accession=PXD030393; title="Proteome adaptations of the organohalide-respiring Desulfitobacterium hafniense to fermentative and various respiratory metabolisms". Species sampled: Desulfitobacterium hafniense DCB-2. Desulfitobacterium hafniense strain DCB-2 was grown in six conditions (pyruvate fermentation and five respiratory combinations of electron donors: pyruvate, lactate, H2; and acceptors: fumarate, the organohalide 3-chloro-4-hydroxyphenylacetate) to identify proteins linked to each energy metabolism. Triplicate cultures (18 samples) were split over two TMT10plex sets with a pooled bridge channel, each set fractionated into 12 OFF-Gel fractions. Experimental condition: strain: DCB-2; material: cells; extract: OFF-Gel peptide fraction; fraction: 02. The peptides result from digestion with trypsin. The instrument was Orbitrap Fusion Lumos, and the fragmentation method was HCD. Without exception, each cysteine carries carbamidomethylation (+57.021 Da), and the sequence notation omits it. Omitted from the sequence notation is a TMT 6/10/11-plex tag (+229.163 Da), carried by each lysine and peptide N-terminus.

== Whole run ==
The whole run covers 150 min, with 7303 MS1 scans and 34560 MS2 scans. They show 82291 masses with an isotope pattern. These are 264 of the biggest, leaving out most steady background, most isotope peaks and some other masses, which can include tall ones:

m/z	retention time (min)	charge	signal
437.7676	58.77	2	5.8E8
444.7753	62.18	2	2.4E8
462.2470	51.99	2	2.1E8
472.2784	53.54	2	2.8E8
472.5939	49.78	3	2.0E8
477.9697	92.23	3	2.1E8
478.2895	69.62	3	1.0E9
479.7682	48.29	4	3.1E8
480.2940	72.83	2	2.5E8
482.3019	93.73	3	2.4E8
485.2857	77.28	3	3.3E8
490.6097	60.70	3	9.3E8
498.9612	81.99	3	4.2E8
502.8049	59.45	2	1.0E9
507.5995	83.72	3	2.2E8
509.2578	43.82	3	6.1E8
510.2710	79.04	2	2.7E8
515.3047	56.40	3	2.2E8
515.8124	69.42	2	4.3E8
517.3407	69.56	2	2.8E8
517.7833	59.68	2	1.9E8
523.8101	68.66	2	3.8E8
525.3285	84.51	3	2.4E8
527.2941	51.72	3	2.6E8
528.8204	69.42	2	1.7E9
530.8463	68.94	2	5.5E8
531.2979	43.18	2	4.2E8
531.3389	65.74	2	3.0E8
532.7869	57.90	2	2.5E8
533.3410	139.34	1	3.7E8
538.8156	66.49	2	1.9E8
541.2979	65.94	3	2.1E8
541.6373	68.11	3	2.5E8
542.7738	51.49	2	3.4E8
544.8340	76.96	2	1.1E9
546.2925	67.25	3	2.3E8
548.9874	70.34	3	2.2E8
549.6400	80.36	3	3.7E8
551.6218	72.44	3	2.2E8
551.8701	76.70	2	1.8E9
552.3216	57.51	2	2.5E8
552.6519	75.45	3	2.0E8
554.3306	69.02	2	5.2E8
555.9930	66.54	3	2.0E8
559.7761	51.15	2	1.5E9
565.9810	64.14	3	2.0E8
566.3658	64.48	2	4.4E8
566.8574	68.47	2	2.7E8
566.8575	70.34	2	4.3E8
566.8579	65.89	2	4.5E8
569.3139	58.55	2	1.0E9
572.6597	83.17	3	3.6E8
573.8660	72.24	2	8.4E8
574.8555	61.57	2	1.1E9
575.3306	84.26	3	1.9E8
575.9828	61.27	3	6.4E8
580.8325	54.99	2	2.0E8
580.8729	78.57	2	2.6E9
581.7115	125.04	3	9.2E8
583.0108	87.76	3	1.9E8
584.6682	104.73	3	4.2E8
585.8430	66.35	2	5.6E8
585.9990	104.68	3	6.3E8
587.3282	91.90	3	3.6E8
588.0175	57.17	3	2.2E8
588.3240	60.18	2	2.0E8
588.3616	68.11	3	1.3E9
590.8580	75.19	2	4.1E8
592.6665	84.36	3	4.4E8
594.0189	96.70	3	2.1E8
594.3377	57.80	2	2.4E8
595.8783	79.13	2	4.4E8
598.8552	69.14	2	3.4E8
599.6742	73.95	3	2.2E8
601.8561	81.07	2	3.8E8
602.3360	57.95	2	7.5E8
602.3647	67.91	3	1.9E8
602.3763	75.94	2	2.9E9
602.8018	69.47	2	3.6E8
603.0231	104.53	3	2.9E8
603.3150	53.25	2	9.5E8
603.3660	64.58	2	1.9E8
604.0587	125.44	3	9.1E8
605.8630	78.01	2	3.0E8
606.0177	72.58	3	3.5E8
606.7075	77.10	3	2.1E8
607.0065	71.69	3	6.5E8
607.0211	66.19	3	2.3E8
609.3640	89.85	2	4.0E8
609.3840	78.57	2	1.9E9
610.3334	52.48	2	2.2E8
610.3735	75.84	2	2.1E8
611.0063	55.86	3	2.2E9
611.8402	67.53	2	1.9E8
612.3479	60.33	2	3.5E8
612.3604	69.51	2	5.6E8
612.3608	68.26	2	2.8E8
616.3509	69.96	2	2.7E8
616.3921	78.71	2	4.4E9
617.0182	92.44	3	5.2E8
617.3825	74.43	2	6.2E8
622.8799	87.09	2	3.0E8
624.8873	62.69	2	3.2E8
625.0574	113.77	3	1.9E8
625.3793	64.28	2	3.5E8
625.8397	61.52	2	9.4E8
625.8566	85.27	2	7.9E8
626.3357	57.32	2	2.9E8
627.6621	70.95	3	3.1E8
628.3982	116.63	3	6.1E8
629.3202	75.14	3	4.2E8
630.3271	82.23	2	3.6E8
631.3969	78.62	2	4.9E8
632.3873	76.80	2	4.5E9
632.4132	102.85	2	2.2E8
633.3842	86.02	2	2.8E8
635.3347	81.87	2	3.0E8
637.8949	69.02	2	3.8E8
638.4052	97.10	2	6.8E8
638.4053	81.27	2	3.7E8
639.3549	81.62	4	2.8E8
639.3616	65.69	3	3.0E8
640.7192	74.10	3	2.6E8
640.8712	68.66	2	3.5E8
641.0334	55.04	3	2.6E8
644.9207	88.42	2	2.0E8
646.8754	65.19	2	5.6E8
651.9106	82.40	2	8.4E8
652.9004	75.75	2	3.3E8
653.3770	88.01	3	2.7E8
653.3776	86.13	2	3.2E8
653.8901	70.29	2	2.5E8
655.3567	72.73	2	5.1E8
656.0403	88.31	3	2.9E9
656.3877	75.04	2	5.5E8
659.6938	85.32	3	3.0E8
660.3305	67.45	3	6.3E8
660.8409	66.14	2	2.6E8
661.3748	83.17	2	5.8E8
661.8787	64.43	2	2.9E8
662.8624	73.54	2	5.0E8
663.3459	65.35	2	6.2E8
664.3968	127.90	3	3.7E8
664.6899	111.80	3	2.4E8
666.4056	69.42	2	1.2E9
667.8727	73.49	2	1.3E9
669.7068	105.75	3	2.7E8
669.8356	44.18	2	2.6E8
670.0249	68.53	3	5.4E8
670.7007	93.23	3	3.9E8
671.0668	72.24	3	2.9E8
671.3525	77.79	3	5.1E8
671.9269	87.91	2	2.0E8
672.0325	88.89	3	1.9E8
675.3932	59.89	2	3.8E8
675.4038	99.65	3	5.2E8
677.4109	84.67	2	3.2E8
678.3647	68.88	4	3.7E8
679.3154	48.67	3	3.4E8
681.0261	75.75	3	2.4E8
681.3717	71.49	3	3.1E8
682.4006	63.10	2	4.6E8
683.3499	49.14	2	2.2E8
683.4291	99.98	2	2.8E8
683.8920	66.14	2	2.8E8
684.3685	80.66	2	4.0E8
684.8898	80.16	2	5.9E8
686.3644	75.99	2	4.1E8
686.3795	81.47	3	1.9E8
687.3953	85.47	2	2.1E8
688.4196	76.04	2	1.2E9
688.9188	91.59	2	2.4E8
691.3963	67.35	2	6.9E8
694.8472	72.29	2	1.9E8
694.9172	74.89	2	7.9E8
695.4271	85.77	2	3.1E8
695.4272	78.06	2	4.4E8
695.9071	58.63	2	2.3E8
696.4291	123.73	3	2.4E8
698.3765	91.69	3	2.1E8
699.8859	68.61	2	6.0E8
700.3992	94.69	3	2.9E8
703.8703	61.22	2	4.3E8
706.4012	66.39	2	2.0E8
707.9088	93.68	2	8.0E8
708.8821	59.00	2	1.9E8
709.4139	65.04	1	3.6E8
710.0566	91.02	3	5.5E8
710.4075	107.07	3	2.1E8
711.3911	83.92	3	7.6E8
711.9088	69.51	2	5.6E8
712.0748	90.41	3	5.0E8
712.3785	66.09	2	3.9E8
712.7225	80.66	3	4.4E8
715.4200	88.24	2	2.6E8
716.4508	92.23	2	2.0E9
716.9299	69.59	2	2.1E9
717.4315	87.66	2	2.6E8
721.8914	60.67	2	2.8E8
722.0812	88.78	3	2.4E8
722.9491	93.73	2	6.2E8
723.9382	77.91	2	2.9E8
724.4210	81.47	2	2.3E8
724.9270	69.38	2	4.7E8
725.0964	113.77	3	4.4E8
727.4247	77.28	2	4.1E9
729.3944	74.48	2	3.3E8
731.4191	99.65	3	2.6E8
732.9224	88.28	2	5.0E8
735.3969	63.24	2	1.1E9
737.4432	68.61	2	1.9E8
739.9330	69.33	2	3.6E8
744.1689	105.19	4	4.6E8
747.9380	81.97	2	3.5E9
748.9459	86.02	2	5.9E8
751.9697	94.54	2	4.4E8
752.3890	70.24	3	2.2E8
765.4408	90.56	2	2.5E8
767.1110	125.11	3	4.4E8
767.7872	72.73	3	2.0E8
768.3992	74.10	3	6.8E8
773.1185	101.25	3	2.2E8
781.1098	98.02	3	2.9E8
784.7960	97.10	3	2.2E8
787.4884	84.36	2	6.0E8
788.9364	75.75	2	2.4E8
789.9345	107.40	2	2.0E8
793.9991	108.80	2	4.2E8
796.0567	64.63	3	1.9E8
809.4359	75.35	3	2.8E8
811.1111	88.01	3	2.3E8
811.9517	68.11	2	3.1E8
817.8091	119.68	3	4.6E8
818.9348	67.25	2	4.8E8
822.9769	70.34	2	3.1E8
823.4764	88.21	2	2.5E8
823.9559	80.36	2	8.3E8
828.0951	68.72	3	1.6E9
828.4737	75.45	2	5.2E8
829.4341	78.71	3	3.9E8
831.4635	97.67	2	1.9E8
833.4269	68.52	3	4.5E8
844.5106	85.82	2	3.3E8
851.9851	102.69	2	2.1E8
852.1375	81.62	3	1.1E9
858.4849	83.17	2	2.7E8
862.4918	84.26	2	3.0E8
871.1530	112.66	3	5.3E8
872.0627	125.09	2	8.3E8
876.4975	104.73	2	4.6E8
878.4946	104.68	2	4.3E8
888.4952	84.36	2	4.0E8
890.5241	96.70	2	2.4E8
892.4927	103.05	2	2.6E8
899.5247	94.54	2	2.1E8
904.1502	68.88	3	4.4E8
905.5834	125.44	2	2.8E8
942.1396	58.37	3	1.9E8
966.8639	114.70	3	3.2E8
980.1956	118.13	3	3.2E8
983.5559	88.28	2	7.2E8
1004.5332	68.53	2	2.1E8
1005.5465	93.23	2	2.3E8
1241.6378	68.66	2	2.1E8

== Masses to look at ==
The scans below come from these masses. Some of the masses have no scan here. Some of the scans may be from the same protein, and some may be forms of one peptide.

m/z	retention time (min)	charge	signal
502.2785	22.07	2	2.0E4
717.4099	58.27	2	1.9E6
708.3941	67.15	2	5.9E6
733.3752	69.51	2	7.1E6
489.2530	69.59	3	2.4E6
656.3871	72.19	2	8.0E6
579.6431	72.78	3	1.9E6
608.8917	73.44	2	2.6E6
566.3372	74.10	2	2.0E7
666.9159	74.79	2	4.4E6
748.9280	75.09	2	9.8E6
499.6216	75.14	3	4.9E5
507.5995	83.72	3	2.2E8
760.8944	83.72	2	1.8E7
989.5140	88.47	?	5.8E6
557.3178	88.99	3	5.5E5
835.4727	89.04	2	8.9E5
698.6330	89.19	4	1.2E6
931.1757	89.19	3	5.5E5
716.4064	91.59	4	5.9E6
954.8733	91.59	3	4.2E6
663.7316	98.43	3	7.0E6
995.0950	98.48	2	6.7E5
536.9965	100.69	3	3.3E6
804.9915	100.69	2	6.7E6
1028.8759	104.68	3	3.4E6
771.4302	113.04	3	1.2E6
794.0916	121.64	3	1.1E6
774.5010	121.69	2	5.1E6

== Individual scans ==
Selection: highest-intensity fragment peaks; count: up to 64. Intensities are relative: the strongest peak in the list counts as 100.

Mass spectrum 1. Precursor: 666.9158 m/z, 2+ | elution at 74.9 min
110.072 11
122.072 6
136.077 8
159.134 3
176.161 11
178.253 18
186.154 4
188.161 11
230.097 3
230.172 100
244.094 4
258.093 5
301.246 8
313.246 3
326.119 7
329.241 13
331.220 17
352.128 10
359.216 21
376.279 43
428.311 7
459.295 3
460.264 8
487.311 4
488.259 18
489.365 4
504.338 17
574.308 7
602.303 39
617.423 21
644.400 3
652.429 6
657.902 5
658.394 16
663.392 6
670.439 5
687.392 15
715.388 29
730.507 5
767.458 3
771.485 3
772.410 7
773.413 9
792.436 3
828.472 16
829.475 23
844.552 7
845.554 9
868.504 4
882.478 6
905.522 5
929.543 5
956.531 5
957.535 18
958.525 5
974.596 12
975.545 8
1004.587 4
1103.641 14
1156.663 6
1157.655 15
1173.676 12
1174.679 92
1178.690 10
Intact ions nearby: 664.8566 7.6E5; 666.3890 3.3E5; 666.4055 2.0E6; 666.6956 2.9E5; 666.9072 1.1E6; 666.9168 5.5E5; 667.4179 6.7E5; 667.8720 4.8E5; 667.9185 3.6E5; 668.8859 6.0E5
What each peak is:
m/z 376.279: y1
m/z 663.392: y4
m/z 792.436: y5
m/z 905.522: y6
m/z 1004.587: y7
m/z 329.241: b1
m/z 428.311: b2
m/z 670.439: b4
m/z 771.485: b5
m/z 487.311: y2-H2O
m/z 652.429: b4-H2O
m/z 301.246: a1
m/z 230.172: whole tag
Suggested sequence: VVIETGEK
Reliability: 99%
Protein: ABC transporter related (Dhaf_1085, B8FZS1)

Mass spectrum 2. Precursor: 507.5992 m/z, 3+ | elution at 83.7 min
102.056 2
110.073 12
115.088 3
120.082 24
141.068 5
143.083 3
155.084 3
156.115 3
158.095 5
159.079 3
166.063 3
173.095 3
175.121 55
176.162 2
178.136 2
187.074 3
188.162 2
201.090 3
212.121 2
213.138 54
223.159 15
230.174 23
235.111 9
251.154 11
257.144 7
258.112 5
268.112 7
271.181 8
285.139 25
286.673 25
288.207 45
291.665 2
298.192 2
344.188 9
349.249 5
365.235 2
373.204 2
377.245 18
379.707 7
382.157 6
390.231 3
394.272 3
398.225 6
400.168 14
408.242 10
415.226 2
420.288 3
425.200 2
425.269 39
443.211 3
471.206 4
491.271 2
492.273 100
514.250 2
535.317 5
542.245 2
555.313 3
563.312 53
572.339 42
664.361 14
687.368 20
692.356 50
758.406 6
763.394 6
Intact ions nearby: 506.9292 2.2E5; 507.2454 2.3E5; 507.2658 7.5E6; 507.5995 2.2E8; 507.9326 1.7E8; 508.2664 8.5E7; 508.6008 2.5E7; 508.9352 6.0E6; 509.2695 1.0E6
What each peak is:
m/z 175.121: y1
m/z 288.207: y2
m/z 425.269: y3
m/z 213.138: y3++
m/z 572.339: y4
m/z 286.673: y4++
m/z 687.368: y5
m/z 344.188: y5++
m/z 758.406: y6
m/z 379.707: y6++
m/z 415.226: y7++
m/z 377.245: b1
m/z 492.273: b2
m/z 563.312: b3
m/z 692.356: b4
m/z 763.394: b5
m/z 158.095: y1-NH3
m/z 271.181: y2-NH3
m/z 408.242: y3-NH3
m/z 555.313: y4-NH3
m/z 349.249: a1
m/z 535.317: a3
m/z 664.361: a4
m/z 115.088: int. AA-CO
m/z 143.083: int. AA
m/z 159.079: int. DA-CO
m/z 173.095: int. AE-CO
m/z 187.074: int. DA
m/z 201.090: int. AE
m/z 223.159: int. HI-CO
m/z 251.154: int. HI
m/z 257.144: int. FH-CO
m/z 258.112: int. AAD
m/z 285.139: int. FH
m/z 398.225: int. FHI
m/z 400.168: int. DFH
m/z 471.206: int. ADFH
m/z 102.056: immonium E
m/z 110.073: immonium H
m/z 120.082: immonium F
m/z 230.174: whole tag
Suggested sequence: FDAEAADFHIR
Reliability: 99%
Protein: YlqD protein (Dhaf_0734, B8FW12)

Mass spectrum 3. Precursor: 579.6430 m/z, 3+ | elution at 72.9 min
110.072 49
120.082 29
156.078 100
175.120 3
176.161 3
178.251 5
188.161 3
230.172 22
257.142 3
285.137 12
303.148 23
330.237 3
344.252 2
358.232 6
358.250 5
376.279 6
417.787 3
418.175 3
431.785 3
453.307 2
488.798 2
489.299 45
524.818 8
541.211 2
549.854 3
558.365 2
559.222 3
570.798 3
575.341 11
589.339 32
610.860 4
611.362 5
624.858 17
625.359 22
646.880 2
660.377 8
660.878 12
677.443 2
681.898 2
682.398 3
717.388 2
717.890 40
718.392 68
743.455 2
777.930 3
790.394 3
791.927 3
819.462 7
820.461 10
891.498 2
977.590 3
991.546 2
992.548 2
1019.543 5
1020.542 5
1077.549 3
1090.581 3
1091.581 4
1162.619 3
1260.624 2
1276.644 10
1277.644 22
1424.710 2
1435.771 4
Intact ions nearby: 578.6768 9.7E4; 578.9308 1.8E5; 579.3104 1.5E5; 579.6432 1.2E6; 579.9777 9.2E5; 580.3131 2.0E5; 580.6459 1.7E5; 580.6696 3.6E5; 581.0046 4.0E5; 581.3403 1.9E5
What each peak is:
m/z 156.078: y1
m/z 303.148: y2
m/z 418.175: y3
m/z 358.232: b1
m/z 358.250: b2++
m/z 431.785: b3++
m/z 977.590: b4
m/z 489.299: b4++
m/z 524.818: b5++
m/z 589.339: b6++
m/z 624.858: b7++
m/z 660.377: b8++
m/z 717.890: b9++
m/z 285.137: y2-H2O
m/z 330.237: a1
m/z 110.072: immonium H
m/z 120.082: immonium F
m/z 230.172: whole tag
m/z 625.359: b7++ M+1
m/z 660.878: b8++ M+1
m/z 718.392: b9++ M+1
Suggested sequence: QKFDAEAADFH
Reliability: 99%
Protein: YlqD protein (Dhaf_0734, B8FW12)

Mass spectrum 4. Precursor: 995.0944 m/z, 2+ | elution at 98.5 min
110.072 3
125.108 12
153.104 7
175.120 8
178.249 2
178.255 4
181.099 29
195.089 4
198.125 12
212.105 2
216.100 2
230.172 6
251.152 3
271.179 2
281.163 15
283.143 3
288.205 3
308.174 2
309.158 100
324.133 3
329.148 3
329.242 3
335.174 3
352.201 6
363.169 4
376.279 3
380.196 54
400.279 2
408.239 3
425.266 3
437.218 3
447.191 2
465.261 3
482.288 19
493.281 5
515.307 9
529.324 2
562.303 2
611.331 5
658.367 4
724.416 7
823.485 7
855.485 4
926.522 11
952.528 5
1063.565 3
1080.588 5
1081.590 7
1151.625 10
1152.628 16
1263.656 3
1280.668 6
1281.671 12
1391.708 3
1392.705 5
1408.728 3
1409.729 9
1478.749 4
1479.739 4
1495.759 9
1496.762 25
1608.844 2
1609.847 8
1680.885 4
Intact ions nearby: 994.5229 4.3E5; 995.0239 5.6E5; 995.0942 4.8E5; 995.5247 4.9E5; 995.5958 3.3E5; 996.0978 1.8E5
What each peak is:
m/z 376.279: y1
m/z 329.242: b1
m/z 400.279: b2
m/z 529.324: b3
m/z 658.367: b4
m/z 230.172: whole tag
Suggested sequence: VAEEITSAGGTALAIK
Reliability: 90%
Protein: Short-chain dehydrogenase/reductase SDR (Dhaf_2647, B8FW61)

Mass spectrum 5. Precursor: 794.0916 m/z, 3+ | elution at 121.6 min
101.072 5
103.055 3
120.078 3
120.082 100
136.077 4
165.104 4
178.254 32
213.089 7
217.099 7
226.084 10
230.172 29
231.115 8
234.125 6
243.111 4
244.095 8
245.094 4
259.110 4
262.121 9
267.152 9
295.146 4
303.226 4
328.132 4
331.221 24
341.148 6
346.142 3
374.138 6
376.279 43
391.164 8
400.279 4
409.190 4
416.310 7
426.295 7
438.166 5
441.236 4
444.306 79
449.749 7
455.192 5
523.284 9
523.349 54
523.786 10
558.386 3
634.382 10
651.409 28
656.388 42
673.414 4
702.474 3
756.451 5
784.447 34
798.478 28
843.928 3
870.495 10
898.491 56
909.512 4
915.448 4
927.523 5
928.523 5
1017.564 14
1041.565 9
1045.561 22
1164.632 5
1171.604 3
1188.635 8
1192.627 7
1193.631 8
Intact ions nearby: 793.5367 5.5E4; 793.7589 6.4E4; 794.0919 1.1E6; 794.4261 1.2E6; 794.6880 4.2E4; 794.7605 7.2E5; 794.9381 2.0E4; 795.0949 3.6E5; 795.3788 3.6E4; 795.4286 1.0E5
What each peak is:
m/z 376.279: y1
m/z 523.349: y2
m/z 651.409: y3
m/z 798.478: y4
m/z 927.523: y5
m/z 1041.565: y6
m/z 1188.635: y7
m/z 331.221: b1
m/z 444.306: b2
m/z 656.388: b4
m/z 784.447: b5
m/z 898.491: b6
m/z 1045.561: b7
m/z 1192.627: b8
m/z 634.382: y3-NH3
m/z 909.512: y5-H2O
m/z 1171.604: y7-NH3
m/z 426.295: b2-H2O
m/z 303.226: a1
m/z 416.310: a2
m/z 756.451: a5
m/z 870.495: a6
m/z 1017.564: a7
m/z 1164.632: a8
m/z 213.089: int. PD
m/z 234.125: int. NF-CO
m/z 243.111: int. QN
m/z 244.095: int. DQ
m/z 262.121: int. NF
m/z 267.152: int. FF-CO
m/z 295.146: int. FF
m/z 341.148: int. PDQ
m/z 391.164: int. FNE
m/z 409.190: int. NFF
m/z 455.192: int. PDQN
m/z 101.072: immonium Q
m/z 120.082: immonium F
m/z 230.172: whole tag
m/z 928.523: y5 M+1
m/z 1193.631: b8 M+1
Suggested sequence: TLPDQNFFFNEFQFK
Reliability: 99%
Protein: DEAD/DEAH box helicase domain protein (Dhaf_3073, B8G035)

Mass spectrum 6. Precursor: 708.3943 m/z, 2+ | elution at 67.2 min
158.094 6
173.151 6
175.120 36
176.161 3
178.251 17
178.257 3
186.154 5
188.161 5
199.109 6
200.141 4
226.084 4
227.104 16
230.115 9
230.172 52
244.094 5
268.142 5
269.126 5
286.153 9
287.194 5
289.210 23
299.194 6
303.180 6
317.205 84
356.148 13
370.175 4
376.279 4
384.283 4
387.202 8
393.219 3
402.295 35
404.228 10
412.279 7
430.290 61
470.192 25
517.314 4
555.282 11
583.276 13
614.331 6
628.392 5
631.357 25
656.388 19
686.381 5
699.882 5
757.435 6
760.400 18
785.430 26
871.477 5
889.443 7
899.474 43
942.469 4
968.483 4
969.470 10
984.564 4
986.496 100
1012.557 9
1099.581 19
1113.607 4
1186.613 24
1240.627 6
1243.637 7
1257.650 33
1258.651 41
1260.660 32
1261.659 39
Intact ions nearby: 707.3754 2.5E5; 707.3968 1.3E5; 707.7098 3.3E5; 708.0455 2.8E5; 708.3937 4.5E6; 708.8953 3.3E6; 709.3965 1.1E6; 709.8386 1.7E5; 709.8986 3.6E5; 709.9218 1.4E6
What each peak is:
m/z 175.120: y1
m/z 303.180: y2
m/z 404.228: y3
m/z 517.314: y4
m/z 631.357: y5
m/z 760.400: y6
m/z 889.443: y7
m/z 986.496: y8
m/z 1099.581: y9
m/z 317.205: b1
m/z 430.290: b2
m/z 656.388: b4
m/z 785.430: b5
m/z 899.474: b6
m/z 1012.557: b7
m/z 1113.607: b8
m/z 158.094: y1-NH3
m/z 286.153: y2-NH3
m/z 387.202: y3-NH3
m/z 614.331: y5-NH3
m/z 968.483: y8-H2O
m/z 969.470: y8-NH3
m/z 412.279: b2-H2O
m/z 289.210: a1
m/z 402.295: a2
m/z 628.392: a4
m/z 757.435: a5
m/z 871.477: a6
m/z 984.564: a7
m/z 699.882: prec-NH3++
m/z 199.109: int. PE-CO
m/z 226.084: int. EN-H2O
m/z 227.104: int. PE
m/z 230.115: int. TQ
m/z 244.094: int. EN
m/z 356.148: int. PEE
m/z 470.192: int. PEEN
m/z 583.276: int. PEENI
m/z 230.172: whole tag
Suggested sequence: SIPEENITQR
Reliability: 99%
Protein: DNA topoisomerase (ATP-hydrolyzing) (Dhaf_2677, B8FW91)

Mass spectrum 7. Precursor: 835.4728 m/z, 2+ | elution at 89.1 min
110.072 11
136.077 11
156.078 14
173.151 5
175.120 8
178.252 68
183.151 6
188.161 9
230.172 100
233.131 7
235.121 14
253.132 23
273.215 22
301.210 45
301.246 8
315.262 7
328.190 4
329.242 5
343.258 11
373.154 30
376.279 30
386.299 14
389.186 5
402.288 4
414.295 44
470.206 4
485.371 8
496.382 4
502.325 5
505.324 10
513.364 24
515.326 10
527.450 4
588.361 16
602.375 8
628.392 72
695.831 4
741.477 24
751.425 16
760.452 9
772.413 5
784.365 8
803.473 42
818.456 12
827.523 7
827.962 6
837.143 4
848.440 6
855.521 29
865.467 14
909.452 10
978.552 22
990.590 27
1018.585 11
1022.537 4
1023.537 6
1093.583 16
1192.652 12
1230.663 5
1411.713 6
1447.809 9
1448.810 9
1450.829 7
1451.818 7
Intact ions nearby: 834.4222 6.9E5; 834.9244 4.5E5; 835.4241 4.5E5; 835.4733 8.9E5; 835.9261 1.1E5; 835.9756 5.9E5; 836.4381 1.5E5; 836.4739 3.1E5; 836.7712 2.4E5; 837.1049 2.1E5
What each peak is:
m/z 376.279: y1
m/z 505.324: y2
m/z 301.210: b1
m/z 414.295: b2
m/z 513.364: b3
m/z 628.392: b4
m/z 741.477: b5
m/z 855.521: b6
m/z 1018.585: b7
m/z 588.361: y3-CH4SO
m/z 751.425: y4-CH4SO
m/z 865.467: y5-CH4SO
m/z 978.552: y6-CH4SO
m/z 1093.583: y7-CH4SO
m/z 1192.652: y8-CH4SO
m/z 1230.663: b9-CH4SO
m/z 273.215: a1
m/z 386.299: a2
m/z 485.371: a3
m/z 827.523: a6
m/z 990.590: a7
m/z 803.473: prec-CH4SO++
m/z 328.190: int. LVD
m/z 136.077: immonium Y
m/z 230.172: whole tag
Suggested sequence: ALVDLNYM(ox)EK
Reliability: 99%
Protein: DEAD/DEAH box helicase domain protein (Dhaf_3073, B8G035)

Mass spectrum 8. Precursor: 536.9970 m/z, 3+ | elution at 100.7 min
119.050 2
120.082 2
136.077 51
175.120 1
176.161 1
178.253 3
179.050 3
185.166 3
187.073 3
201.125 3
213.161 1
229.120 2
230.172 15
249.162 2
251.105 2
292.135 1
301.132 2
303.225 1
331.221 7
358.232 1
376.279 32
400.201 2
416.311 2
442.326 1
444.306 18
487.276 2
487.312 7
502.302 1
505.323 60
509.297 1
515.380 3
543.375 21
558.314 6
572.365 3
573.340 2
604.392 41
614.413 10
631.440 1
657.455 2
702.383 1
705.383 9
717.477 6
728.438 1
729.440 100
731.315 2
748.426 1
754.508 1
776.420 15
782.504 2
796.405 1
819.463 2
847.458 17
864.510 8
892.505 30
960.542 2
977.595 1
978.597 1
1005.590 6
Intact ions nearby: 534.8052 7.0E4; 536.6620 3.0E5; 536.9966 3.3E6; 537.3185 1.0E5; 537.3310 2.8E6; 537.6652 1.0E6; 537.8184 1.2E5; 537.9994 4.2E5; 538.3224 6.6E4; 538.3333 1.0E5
What each peak is:
m/z 376.279: y1
m/z 505.323: y2
m/z 604.392: y3
m/z 717.477: y4
m/z 331.221: b1
m/z 444.306: b2
m/z 543.375: b3
m/z 614.413: b4
m/z 729.440: b5
m/z 892.505: b6
m/z 1005.590: b7
m/z 487.312: y2-H2O
m/z 303.225: a1
m/z 416.311: a2
m/z 515.380: a3
m/z 864.510: a6
m/z 977.595: a7
m/z 185.166: int. LV-CO
m/z 187.073: int. AD
m/z 201.125: int. VE-CO
m/z 213.161: int. LV
m/z 229.120: int. VE
m/z 136.077: immonium Y
m/z 230.172: whole tag
m/z 978.597: a7 M+1
Suggested sequence: TLVADYLVEK
Reliability: 99%
Protein: DEAD/DEAH box helicase domain protein (Dhaf_3073, B8G035)

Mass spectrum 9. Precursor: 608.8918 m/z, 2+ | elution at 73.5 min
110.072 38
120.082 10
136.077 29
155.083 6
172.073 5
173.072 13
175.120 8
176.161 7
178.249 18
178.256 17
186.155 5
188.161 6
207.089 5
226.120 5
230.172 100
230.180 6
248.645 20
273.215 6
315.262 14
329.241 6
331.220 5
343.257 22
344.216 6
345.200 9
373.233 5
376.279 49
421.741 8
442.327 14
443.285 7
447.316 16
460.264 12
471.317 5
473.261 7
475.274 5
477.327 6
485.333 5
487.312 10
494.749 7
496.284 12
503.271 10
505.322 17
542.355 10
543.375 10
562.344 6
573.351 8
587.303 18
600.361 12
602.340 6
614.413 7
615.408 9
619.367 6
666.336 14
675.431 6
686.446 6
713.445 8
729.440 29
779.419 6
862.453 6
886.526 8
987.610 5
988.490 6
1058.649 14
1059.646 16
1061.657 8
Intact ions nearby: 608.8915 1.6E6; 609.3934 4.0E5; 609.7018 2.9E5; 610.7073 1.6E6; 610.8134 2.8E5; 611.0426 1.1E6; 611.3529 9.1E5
What each peak is:
m/z 376.279: y1
m/z 447.316: y2
m/z 343.257: b1
m/z 442.327: b2
m/z 713.445: b5
m/z 487.312: y3-NH3
m/z 315.262: a1
m/z 230.172: whole tag
Suggested sequence: LVAEAGAK
Reliability: 70%
Protein: DNA topoisomerase (ATP-hydrolyzing) (Dhaf_2677, B8FW91), if the peptide is right

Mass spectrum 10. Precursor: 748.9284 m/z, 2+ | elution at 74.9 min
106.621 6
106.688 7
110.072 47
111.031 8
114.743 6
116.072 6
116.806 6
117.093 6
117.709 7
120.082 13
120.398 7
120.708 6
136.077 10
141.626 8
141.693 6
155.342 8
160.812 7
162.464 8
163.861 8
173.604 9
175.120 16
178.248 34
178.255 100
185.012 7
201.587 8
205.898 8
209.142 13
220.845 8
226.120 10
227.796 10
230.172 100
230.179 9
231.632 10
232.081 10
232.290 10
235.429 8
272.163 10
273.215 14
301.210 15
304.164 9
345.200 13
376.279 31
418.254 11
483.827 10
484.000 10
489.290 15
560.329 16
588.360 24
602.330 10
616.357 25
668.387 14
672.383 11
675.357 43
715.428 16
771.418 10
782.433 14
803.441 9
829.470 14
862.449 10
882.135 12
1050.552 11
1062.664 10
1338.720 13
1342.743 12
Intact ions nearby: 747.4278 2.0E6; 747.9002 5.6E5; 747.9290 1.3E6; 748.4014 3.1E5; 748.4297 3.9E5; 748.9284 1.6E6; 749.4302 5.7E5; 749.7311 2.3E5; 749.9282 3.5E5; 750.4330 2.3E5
What each peak is:
m/z 376.279: y1
m/z 668.387: y3
m/z 782.433: y4
m/z 345.200: b1
m/z 616.357: b4
m/z 715.428: b5
m/z 829.470: b6
m/z 418.254: a2
m/z 588.360: a4
m/z 136.077: immonium Y
m/z 230.172: whole tag
Suggested sequence: DTGLVNYEK
Reliability: 98%
Protein: DEAD/DEAH box helicase domain protein (Dhaf_3073, B8G035)

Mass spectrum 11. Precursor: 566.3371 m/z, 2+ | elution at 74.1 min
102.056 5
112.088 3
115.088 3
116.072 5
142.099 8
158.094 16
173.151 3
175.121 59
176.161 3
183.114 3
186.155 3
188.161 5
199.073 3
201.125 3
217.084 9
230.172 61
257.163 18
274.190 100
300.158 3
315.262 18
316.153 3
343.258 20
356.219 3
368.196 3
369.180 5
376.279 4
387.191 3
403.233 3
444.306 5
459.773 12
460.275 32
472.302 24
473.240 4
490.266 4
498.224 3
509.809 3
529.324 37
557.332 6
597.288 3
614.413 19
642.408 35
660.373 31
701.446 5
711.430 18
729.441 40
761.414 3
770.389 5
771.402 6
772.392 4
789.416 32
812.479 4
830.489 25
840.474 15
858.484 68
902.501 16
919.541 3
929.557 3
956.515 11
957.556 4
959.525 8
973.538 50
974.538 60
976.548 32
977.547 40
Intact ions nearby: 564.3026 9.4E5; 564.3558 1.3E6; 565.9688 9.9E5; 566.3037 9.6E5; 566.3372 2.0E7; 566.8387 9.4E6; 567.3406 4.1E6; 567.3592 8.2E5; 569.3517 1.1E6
What each peak is:
m/z 175.121: y1
m/z 274.190: y2
m/z 403.233: y3
m/z 490.266: y4
m/z 660.373: y6
m/z 789.416: y7
m/z 343.258: b1
m/z 472.302: b2
m/z 529.324: b3
m/z 642.408: b4
m/z 729.441: b5
m/z 858.484: b6
m/z 957.556: b7
m/z 158.094: y1-NH3
m/z 257.163: y2-NH3
m/z 473.240: y4-NH3
m/z 771.402: y7-H2O
m/z 772.392: y7-NH3
m/z 711.430: b5-H2O
m/z 840.474: b6-H2O
m/z 315.262: a1
m/z 444.306: a2
m/z 614.413: a4
m/z 701.446: a5
m/z 830.489: a6
m/z 929.557: a7
m/z 557.332: prec-H2O++
m/z 183.114: int. IS-H2O
m/z 199.073: int. SE-H2O
m/z 201.125: int. IS
m/z 217.084: int. SE
m/z 300.158: int. EGI
m/z 316.153: int. SEV
m/z 387.191: int. EGIS
m/z 102.056: immonium E
m/z 112.088: immonium R-NH3
m/z 230.172: whole tag
Suggested sequence: IEGISEVR
Reliability: 99%
Protein: DNA topoisomerase (ATP-hydrolyzing) (Dhaf_2677, B8FW91)

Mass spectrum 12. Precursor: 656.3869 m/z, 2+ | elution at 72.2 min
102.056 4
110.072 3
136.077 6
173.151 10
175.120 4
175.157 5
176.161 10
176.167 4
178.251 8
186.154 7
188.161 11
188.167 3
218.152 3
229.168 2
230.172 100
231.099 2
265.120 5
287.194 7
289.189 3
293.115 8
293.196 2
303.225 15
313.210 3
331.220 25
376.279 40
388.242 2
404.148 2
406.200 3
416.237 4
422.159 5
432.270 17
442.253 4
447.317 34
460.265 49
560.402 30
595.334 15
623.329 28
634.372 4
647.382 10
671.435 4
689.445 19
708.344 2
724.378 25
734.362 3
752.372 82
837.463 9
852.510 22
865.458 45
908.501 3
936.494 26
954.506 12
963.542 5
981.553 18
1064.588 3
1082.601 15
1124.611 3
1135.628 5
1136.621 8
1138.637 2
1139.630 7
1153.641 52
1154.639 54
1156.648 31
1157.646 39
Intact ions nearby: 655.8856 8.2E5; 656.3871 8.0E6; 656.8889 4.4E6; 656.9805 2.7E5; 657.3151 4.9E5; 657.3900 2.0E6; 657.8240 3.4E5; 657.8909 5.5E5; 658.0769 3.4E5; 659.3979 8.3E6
What each peak is:
m/z 376.279: y1
m/z 447.317: y2
m/z 560.402: y3
m/z 689.445: y4
m/z 852.510: y5
m/z 981.553: y6
m/z 331.220: b1
m/z 460.265: b2
m/z 623.329: b3
m/z 752.372: b4
m/z 865.458: b5
m/z 936.494: b6
m/z 671.435: y4-H2O
m/z 963.542: y6-H2O
m/z 442.253: b2-H2O
m/z 734.362: b4-H2O
m/z 303.225: a1
m/z 432.270: a2
m/z 595.334: a3
m/z 724.378: a4
m/z 837.463: a5
m/z 908.501: a6
m/z 647.382: prec-H2O++
m/z 265.120: int. EY-CO
m/z 293.115: int. EY
m/z 404.148: int. EYE-H2O
m/z 406.200: int. YEL
m/z 422.159: int. EYE
m/z 102.056: immonium E
m/z 136.077: immonium Y
m/z 230.172: whole tag
Suggested sequence: TEYELAK
Reliability: 99%
Protein: DNA topoisomerase (ATP-hydrolyzing) (Dhaf_2677, B8FW91)

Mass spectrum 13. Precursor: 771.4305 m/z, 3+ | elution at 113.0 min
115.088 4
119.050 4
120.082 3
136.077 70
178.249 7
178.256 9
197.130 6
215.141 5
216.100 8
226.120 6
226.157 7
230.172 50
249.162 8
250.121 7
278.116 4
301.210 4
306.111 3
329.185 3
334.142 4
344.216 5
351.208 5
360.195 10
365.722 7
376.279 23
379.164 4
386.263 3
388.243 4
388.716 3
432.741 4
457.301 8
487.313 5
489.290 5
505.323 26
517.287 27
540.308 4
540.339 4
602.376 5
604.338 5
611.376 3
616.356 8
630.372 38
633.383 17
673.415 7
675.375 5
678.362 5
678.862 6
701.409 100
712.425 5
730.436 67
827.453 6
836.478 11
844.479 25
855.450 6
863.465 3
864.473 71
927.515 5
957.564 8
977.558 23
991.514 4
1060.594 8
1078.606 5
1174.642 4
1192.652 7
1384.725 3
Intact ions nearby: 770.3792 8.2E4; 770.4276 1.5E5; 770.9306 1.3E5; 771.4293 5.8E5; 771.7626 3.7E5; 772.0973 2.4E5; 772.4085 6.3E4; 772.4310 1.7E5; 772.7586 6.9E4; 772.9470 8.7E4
What each peak is:
m/z 376.279: y1
m/z 505.323: y2
m/z 633.383: y3
m/z 730.436: y4
m/z 365.722: y4++
m/z 844.479: y5
m/z 957.564: y6
m/z 301.210: b1
m/z 388.243: b2
m/z 517.287: b3
m/z 630.372: b4
m/z 701.409: b5
m/z 864.473: b6
m/z 977.558: b7
m/z 1078.606: b8
m/z 1192.652: b9
m/z 487.313: y2-H2O
m/z 616.356: y3-NH3
m/z 712.425: y4-H2O
m/z 827.453: y5-NH3
m/z 1060.594: b8-H2O
m/z 1174.642: b9-H2O
m/z 489.290: a3
m/z 602.376: a4
m/z 673.415: a5
m/z 836.478: a6
m/z 197.130: int. LT-H2O
m/z 215.141: int. LT
m/z 216.100: int. TN
m/z 226.120: int. PQ
m/z 250.121: int. NY-CO
m/z 278.116: int. NY
m/z 329.185: int. LTN
m/z 379.164: int. TNY
m/z 136.077: immonium Y
m/z 230.172: whole tag
Suggested sequence: ASELAYLTNYLNPQEK
Reliability: 99%
Protein: DEAD/DEAH box helicase domain protein (Dhaf_3073, B8G035)

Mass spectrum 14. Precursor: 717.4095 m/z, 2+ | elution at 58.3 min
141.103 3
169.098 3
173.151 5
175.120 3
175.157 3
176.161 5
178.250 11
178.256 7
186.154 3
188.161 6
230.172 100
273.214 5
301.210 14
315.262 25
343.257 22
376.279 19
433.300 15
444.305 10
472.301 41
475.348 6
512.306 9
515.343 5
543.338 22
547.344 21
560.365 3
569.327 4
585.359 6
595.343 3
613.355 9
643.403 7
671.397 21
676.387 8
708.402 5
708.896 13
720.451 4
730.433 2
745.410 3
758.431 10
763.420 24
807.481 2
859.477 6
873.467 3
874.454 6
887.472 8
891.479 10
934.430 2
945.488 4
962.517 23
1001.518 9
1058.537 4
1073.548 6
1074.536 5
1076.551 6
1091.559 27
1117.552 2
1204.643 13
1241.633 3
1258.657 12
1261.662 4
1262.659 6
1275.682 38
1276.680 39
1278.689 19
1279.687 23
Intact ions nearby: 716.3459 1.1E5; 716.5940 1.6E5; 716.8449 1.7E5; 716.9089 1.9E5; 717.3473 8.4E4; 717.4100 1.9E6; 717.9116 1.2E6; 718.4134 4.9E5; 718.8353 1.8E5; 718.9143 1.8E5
What each peak is:
m/z 376.279: y1
m/z 433.300: y2
m/z 547.344: y3
m/z 676.387: y4
m/z 763.420: y5
m/z 891.479: y6
m/z 962.517: y7
m/z 1091.559: y8
m/z 343.257: b1
m/z 472.301: b2
m/z 543.338: b3
m/z 671.397: b4
m/z 758.431: b5
m/z 887.472: b6
m/z 1001.518: b7
m/z 1058.537: b8
m/z 745.410: y5-H2O
m/z 873.467: y6-H2O
m/z 874.454: y6-NH3
m/z 945.488: y7-NH3
m/z 1073.548: y8-H2O
m/z 1074.536: y8-NH3
m/z 315.262: a1
m/z 444.305: a2
m/z 515.343: a3
m/z 643.403: a4
m/z 730.433: a5
m/z 859.477: a6
m/z 708.402: prec-H2O++
m/z 708.896: prec-NH3++
m/z 230.172: whole tag
Suggested sequence: IEAQSENGK
Reliability: 99%
Protein: DNA topoisomerase (ATP-hydrolyzing) (Dhaf_2677, B8FW91)

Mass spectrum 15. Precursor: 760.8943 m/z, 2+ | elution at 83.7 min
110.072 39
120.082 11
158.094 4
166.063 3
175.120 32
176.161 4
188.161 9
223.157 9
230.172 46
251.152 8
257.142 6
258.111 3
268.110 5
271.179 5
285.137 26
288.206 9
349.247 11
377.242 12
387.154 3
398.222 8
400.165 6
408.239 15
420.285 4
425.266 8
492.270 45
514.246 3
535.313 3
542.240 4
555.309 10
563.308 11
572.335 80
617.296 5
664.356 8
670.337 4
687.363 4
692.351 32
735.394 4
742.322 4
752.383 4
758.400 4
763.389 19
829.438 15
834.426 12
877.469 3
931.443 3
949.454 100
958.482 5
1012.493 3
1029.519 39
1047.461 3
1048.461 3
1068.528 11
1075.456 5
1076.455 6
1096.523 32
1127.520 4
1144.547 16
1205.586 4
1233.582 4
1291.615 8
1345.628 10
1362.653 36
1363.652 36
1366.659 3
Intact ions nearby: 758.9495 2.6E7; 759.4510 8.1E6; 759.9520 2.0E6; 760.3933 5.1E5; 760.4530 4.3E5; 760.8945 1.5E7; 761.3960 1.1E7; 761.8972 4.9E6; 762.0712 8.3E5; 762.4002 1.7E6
The same neutral mass as scan 2, in a different charge state and at about the same time. Shared peaks include that scan's b4, b5, y1, y2, y3, y4, y5 and y6.
What each peak is:
m/z 175.120: y1
m/z 288.206: y2
m/z 425.266: y3
m/z 572.335: y4
m/z 687.363: y5
m/z 758.400: y6
m/z 829.438: y7
m/z 958.482: y8
m/z 1029.519: y9
m/z 1144.547: y10
m/z 377.242: b1
m/z 492.270: b2
m/z 563.308: b3
m/z 692.351: b4
m/z 763.389: b5
m/z 834.426: b6
m/z 949.454: b7
m/z 1096.523: b8
m/z 1233.582: b9
m/z 617.296: b9++
m/z 158.094: y1-NH3
m/z 271.179: y2-NH3
m/z 408.239: y3-NH3
m/z 555.309: y4-NH3
m/z 670.337: y5-NH3
m/z 1012.493: y9-NH3
m/z 1127.520: y10-NH3
m/z 931.443: b7-H2O
m/z 349.247: a1
m/z 535.313: a3
m/z 664.356: a4
m/z 735.394: a5
m/z 1068.528: a8
m/z 1205.586: a9
m/z 752.383: prec-NH3++
m/z 223.157: int. HI-CO
m/z 251.152: int. HI
m/z 257.142: int. FH-CO
m/z 258.111: int. AAD
m/z 285.137: int. FH
m/z 387.154: int. DAEA
m/z 398.222: int. FHI
m/z 400.165: int. DFH
m/z 110.072: immonium H
m/z 120.082: immonium F
m/z 230.172: whole tag
Suggested sequence: FDAEAADFHIR
Reliability: 99%
Protein: YlqD protein (Dhaf_0734, B8FW12)

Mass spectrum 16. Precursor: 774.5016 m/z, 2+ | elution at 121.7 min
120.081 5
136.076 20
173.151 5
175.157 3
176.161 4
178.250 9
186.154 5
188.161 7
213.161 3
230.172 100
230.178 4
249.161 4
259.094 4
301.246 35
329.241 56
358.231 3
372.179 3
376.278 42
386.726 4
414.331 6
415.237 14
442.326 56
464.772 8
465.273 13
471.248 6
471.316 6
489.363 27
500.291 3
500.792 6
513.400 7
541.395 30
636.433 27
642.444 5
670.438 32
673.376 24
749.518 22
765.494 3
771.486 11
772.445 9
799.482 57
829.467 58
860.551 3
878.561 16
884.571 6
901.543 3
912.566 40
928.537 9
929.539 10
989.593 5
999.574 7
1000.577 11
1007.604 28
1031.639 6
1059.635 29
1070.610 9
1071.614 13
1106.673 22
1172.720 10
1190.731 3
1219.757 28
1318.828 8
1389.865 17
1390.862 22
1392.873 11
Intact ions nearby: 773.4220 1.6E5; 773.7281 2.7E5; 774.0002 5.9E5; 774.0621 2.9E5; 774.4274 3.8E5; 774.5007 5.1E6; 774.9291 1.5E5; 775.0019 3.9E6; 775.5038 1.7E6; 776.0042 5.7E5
What each peak is:
m/z 376.278: y1
m/z 489.363: y2
m/z 636.433: y3
m/z 749.518: y4
m/z 878.561: y5
m/z 1007.604: y6
m/z 1106.673: y7
m/z 1219.757: y8
m/z 329.241: b1
m/z 442.326: b2
m/z 541.395: b3
m/z 670.438: b4
m/z 799.482: b5
m/z 912.566: b6
m/z 1059.635: b7
m/z 1172.720: b8
m/z 860.551: y5-H2O
m/z 989.593: y6-H2O
m/z 301.246: a1
m/z 414.331: a2
m/z 513.400: a3
m/z 642.444: a4
m/z 771.486: a5
m/z 884.571: a6
m/z 1031.639: a7
m/z 765.494: prec-H2O++
m/z 213.161: int. LV
m/z 259.094: int. EE
m/z 372.179: int. EEL
m/z 471.248: int. LVEE
m/z 120.081: immonium F
m/z 230.172: whole tag
Suggested sequence: VLVEELFLK
Reliability: 99%
Protein: DEAD/DEAH box helicase domain protein (Dhaf_3073, B8G035)

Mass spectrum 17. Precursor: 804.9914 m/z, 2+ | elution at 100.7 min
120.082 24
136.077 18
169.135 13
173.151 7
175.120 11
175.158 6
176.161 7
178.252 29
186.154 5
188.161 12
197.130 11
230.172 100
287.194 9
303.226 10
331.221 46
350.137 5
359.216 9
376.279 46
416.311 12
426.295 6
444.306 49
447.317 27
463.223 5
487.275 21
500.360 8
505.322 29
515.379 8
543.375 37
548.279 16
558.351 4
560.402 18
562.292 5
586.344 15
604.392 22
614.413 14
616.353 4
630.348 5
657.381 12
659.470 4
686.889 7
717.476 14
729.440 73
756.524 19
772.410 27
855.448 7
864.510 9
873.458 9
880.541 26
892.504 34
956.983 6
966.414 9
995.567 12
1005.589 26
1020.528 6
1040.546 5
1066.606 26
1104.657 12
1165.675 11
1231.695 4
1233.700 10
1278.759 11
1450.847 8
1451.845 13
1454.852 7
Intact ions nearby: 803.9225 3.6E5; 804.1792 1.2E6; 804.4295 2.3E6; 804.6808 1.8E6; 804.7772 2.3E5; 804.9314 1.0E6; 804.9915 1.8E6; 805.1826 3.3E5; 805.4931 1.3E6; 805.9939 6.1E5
Same neutral mass as scan 8, at another charge and at about the same time. Recurring here: that scan's b4, b5, b6, b7, y1, y2, y3 and y4.
What each peak is:
m/z 376.279: y1
m/z 505.322: y2
m/z 604.392: y3
m/z 717.476: y4
m/z 880.541: y5
m/z 995.567: y6
m/z 1066.606: y7
m/z 1165.675: y8
m/z 1278.759: y9
m/z 331.221: b1
m/z 444.306: b2
m/z 543.375: b3
m/z 614.413: b4
m/z 729.440: b5
m/z 892.504: b6
m/z 1005.589: b7
m/z 1104.657: b8
m/z 1233.700: b9
m/z 426.295: b2-H2O
m/z 303.226: a1
m/z 416.311: a2
m/z 515.379: a3
m/z 864.510: a6
m/z 350.137: int. ADY
m/z 463.223: int. ADYL
m/z 136.077: immonium Y
m/z 230.172: whole tag
Suggested sequence: TLVADYLVEK
Reliability: 99%
Protein: DEAD/DEAH box helicase domain protein (Dhaf_3073, B8G035)

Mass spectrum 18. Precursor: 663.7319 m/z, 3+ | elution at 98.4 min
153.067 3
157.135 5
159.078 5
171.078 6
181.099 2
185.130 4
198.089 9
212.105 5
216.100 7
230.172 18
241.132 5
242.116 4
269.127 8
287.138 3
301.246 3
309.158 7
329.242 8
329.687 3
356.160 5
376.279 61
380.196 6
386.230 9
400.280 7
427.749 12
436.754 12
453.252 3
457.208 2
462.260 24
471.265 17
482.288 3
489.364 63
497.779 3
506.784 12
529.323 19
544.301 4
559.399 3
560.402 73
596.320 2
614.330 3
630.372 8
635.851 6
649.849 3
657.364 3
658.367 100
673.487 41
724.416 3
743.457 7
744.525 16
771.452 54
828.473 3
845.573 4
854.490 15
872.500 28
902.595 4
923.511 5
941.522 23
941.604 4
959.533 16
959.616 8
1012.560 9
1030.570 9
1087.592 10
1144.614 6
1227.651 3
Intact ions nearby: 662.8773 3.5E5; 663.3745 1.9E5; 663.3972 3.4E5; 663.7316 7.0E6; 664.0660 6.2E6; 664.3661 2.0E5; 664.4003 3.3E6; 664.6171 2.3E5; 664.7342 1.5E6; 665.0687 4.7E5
The same neutral mass as scan 4, at another charge and at about the same time. Shared peaks include scan 4's b1, b2, b3, b4 and y1.
What each peak is:
m/z 376.279: y1
m/z 489.364: y2
m/z 560.402: y3
m/z 673.487: y4
m/z 744.525: y5
m/z 845.573: y6
m/z 902.595: y7
m/z 959.616: y8
m/z 329.242: b1
m/z 400.280: b2
m/z 529.323: b3
m/z 658.367: b4
m/z 771.452: b5
m/z 872.500: b6
m/z 959.533: b7
m/z 1030.570: b8
m/z 1087.592: b9
m/z 1144.614: b10
m/z 941.604: y8-H2O
m/z 854.490: b6-H2O
m/z 941.522: b7-H2O
m/z 1012.560: b8-H2O
m/z 1227.651: b11-H2O
m/z 301.246: a1
m/z 630.372: a4
m/z 743.457: a5
m/z 157.135: int. AL-CO
m/z 159.078: int. SA
m/z 185.130: int. AL
m/z 198.089: int. SAG-H2O
m/z 216.100: int. SAG
m/z 287.138: int. AGGT
m/z 230.172: whole tag
Suggested sequence: VAEEITSAGGTALAIK
Reliability: 99%
Protein: Short-chain dehydrogenase/reductase SDR (Dhaf_2647, B8FW61)

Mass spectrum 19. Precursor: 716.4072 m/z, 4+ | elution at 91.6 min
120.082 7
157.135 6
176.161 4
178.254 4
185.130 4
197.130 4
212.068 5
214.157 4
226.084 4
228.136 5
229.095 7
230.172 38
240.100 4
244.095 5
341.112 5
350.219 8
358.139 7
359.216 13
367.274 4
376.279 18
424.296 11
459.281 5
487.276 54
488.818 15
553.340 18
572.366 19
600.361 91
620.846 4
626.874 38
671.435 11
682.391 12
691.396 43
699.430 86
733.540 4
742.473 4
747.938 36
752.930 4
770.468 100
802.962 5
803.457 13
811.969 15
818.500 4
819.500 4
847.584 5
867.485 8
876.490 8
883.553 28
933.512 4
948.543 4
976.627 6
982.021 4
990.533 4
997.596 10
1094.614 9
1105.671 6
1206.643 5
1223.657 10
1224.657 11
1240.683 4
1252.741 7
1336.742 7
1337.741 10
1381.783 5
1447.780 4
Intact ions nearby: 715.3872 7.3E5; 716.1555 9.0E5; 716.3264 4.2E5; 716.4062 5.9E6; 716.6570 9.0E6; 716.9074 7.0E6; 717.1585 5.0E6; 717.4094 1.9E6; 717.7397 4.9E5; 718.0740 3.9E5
What each peak is:
m/z 376.279: y1
m/z 733.540: y2
m/z 367.274: y2++
m/z 847.584: y3
m/z 424.296: y3++
m/z 976.627: y4
m/z 488.818: y4++
m/z 1105.671: y5
m/z 553.340: y5++
m/z 1252.741: y6
m/z 626.874: y6++
m/z 1381.783: y7
m/z 691.396: y7++
m/z 747.938: y8++
m/z 811.969: y9++
m/z 876.490: y10++
m/z 933.512: y11++
m/z 990.533: y12++
m/z 359.216: b1
m/z 487.276: b2
m/z 600.361: b3
m/z 699.430: b4
m/z 770.468: b5
m/z 883.553: b6
m/z 997.596: b7
m/z 1240.683: b9
m/z 802.962: y9-H2O++
m/z 803.457: y9-NH3++
m/z 867.485: y10-H2O++
m/z 982.021: y12-NH3++
m/z 1094.614: b8-NH3
m/z 1223.657: b9-NH3
m/z 459.281: a2
m/z 572.366: a3
m/z 671.435: a4
m/z 742.473: a5
m/z 157.135: int. AL-CO
m/z 185.130: int. AL
m/z 226.084: int. NE-H2O
m/z 228.136: int. LN
m/z 229.095: int. NN
m/z 244.095: int. NE
m/z 358.139: int. NNE
m/z 120.082: immonium F
m/z 230.172: whole tag
m/z 1224.657: b9-NH3 M+1
Suggested sequence: EQLVALNNEQLEFEENKK
Reliability: 99%
Protein: YlqD protein (Dhaf_0734, B8FW12)

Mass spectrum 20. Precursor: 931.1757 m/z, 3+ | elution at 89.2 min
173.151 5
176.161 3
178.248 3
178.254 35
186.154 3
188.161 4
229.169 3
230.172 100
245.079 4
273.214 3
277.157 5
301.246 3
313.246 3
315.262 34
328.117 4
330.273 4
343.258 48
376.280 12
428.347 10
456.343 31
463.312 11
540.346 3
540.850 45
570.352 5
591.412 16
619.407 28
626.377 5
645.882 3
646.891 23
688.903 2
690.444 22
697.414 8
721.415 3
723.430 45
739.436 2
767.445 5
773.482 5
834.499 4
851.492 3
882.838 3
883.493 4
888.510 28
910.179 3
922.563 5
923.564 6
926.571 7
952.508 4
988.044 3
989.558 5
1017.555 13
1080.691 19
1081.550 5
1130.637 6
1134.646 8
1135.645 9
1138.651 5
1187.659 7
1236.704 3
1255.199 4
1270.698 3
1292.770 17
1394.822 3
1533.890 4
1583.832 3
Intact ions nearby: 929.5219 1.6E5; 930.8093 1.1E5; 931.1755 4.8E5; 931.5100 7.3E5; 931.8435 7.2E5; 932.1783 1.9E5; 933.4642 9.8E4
What each peak is:
m/z 376.280: y1
m/z 463.312: y2
m/z 626.377: y3
m/z 723.430: y4
m/z 1080.691: y5
m/z 540.850: y5++
m/z 1292.770: y7
m/z 646.891: y7++
m/z 697.414: y8++
m/z 343.258: b1
m/z 456.343: b2
m/z 619.407: b3
m/z 690.444: b4
m/z 952.508: b6
m/z 1081.550: b7
m/z 688.903: y8-NH3++
m/z 1533.890: y10-CH4SO
m/z 773.482: b5-CH4SO
m/z 888.510: b6-CH4SO
m/z 1017.555: b7-CH4SO
m/z 1130.637: b8-CH4SO
m/z 1187.659: b9-CH4SO
m/z 315.262: a1
m/z 428.347: a2
m/z 591.412: a3
m/z 245.079: int. DE
m/z 277.157: int. IY
m/z 570.352: int. PDK
m/z 230.172: whole tag
Suggested sequence: IIYAM(ox)DELGM(ox)TPDKPYSK
Reliability: 99%
Protein: DNA topoisomerase (ATP-hydrolyzing) (Dhaf_2677, B8FW91)

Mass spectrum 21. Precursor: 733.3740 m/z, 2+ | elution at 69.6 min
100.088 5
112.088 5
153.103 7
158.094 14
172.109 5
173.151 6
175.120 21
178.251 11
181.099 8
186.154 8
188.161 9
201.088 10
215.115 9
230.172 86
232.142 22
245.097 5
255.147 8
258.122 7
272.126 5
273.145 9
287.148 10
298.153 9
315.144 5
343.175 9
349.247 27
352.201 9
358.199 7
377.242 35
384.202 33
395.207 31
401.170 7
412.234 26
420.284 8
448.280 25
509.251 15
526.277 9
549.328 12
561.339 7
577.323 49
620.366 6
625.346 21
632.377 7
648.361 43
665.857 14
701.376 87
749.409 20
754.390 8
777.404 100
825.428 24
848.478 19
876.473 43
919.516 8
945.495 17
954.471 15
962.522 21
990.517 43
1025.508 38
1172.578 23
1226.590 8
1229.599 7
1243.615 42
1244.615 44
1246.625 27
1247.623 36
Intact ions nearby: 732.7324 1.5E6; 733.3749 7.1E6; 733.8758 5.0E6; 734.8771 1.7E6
What each peak is:
m/z 175.120: y1
m/z 232.142: y2
m/z 377.242: b1
m/z 448.280: b2
m/z 577.323: b3
m/z 648.361: b4
m/z 777.404: b5
m/z 876.473: b6
m/z 990.517: b7
m/z 158.094: y1-NH3
m/z 215.115: y2-NH3
m/z 412.234: y4-CH4SO
m/z 526.277: y5-CH4SO
m/z 625.346: y6-CH4SO
m/z 754.390: y7-CH4SO
m/z 825.428: y8-CH4SO
m/z 954.471: y9-CH4SO
m/z 1025.508: y10-CH4SO
m/z 349.247: a1
m/z 420.284: a2
m/z 549.328: a3
m/z 620.366: a4
m/z 749.409: a5
m/z 848.478: a6
m/z 962.522: a7
m/z 701.376: prec-CH4SO++
m/z 272.126: int. AEA
m/z 401.170: int. AEAE
m/z 112.088: immonium R-NH3
m/z 230.172: whole tag
Suggested sequence: FAEAEVNPM(ox)GR
Reliability: 99%
Protein: DNA topoisomerase (ATP-hydrolyzing) (Dhaf_2677, B8FW91)

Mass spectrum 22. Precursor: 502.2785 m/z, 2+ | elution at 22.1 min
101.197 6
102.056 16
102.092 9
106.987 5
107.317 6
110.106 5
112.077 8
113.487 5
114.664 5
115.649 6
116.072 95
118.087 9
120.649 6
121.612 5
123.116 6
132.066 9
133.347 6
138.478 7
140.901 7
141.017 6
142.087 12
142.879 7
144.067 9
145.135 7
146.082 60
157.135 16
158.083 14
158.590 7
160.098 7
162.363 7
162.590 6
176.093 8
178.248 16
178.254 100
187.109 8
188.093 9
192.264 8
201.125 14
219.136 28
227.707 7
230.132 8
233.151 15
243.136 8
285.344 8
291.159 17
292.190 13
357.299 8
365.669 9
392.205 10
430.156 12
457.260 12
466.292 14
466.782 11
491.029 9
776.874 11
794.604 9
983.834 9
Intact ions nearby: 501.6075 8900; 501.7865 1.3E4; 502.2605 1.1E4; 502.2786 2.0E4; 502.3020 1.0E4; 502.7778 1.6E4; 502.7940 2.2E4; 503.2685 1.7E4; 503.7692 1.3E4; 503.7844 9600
What each peak is: no ion series assigned
Suggested sequence: no confident match

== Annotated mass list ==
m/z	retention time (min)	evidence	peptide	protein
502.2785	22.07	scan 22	no label	-
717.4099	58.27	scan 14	IEAQSENGK	DNA topoisomerase (ATP-hydrolyzing) (B8FW91)
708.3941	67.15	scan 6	SIPEENITQR	DNA topoisomerase (ATP-hydrolyzing) (B8FW91)
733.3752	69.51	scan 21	FAEAEVNPM(ox)GR	DNA topoisomerase (ATP-hydrolyzing) (B8FW91)
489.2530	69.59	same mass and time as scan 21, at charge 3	FAEAEVNPM(ox)GR	DNA topoisomerase (ATP-hydrolyzing) (B8FW91)
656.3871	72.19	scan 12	TEYELAK	DNA topoisomerase (ATP-hydrolyzing) (B8FW91)
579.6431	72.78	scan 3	QKFDAEAADFH	YlqD protein (B8FW12)
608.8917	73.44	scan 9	LVAEAGAK (uncertain)	DNA topoisomerase (ATP-hydrolyzing) (B8FW91), if the peptide is right
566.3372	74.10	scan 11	IEGISEVR	DNA topoisomerase (ATP-hydrolyzing) (B8FW91)
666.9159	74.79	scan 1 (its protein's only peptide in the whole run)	VVIETGEK	ABC transporter related (B8FZS1) (rests on one peptide)
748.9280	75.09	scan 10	DTGLVNYEK	DEAD/DEAH box helicase domain protein (B8G035)
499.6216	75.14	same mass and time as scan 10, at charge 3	DTGLVNYEK	DEAD/DEAH box helicase domain protein (B8G035)
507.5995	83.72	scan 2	FDAEAADFHIR	YlqD protein (B8FW12)
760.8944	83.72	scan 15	FDAEAADFHIR	YlqD protein (B8FW12)
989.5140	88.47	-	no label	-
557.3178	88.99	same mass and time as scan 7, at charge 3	ALVDLNYM(ox)EK	DEAD/DEAH box helicase domain protein (B8G035)
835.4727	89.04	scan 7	ALVDLNYM(ox)EK	DEAD/DEAH box helicase domain protein (B8G035)
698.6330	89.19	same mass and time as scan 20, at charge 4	IIYAM(ox)DELGM(ox)TPDKPYSK	DNA topoisomerase (ATP-hydrolyzing) (B8FW91)
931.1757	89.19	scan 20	IIYAM(ox)DELGM(ox)TPDKPYSK	DNA topoisomerase (ATP-hydrolyzing) (B8FW91)
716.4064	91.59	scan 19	EQLVALNNEQLEFEENKK	YlqD protein (B8FW12)
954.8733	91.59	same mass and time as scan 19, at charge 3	EQLVALNNEQLEFEENKK	YlqD protein (B8FW12)
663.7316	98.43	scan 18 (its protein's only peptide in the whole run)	VAEEITSAGGTALAIK	Short-chain dehydrogenase/reductase SDR (B8FW61) (rests on one peptide)
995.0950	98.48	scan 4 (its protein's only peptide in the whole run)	VAEEITSAGGTALAIK	Short-chain dehydrogenase/reductase SDR (B8FW61) (rests on one peptide)
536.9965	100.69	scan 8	TLVADYLVEK	DEAD/DEAH box helicase domain protein (B8G035)
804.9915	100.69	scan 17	TLVADYLVEK	DEAD/DEAH box helicase domain protein (B8G035)
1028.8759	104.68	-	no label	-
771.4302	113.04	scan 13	ASELAYLTNYLNPQEK	DEAD/DEAH box helicase domain protein (B8G035)
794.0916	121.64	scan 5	TLPDQNFFFNEFQFK	DEAD/DEAH box helicase domain protein (B8G035)
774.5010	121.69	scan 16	VLVEELFLK	DEAD/DEAH box helicase domain protein (B8G035)

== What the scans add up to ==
- Scans 2, 3, 15 and 19: 3 peptides of YlqD protein (Dhaf_0734, B8FW12). These scans cover residues 30-47 and 68-80 of its 137 residues.
- Scans 5, 7, 8, 10, 13, 16 and 17: 6 peptides of DEAD/DEAH box helicase domain protein (Dhaf_3073, B8G035). These scans cover residues 51-60, 209-217, 270-285, 330-338, 402-411 and 578-592 of its 762 residues.
- Scans 6, 11, 12, 14, 20 and 21: 6 peptides of DNA topoisomerase (ATP-hydrolyzing) (Dhaf_2677, B8FW91). These scans cover residues 2-11, 48-65, 276-292, 366-372 and 669-679 of its 808 residues. Scan 9 may belong here too.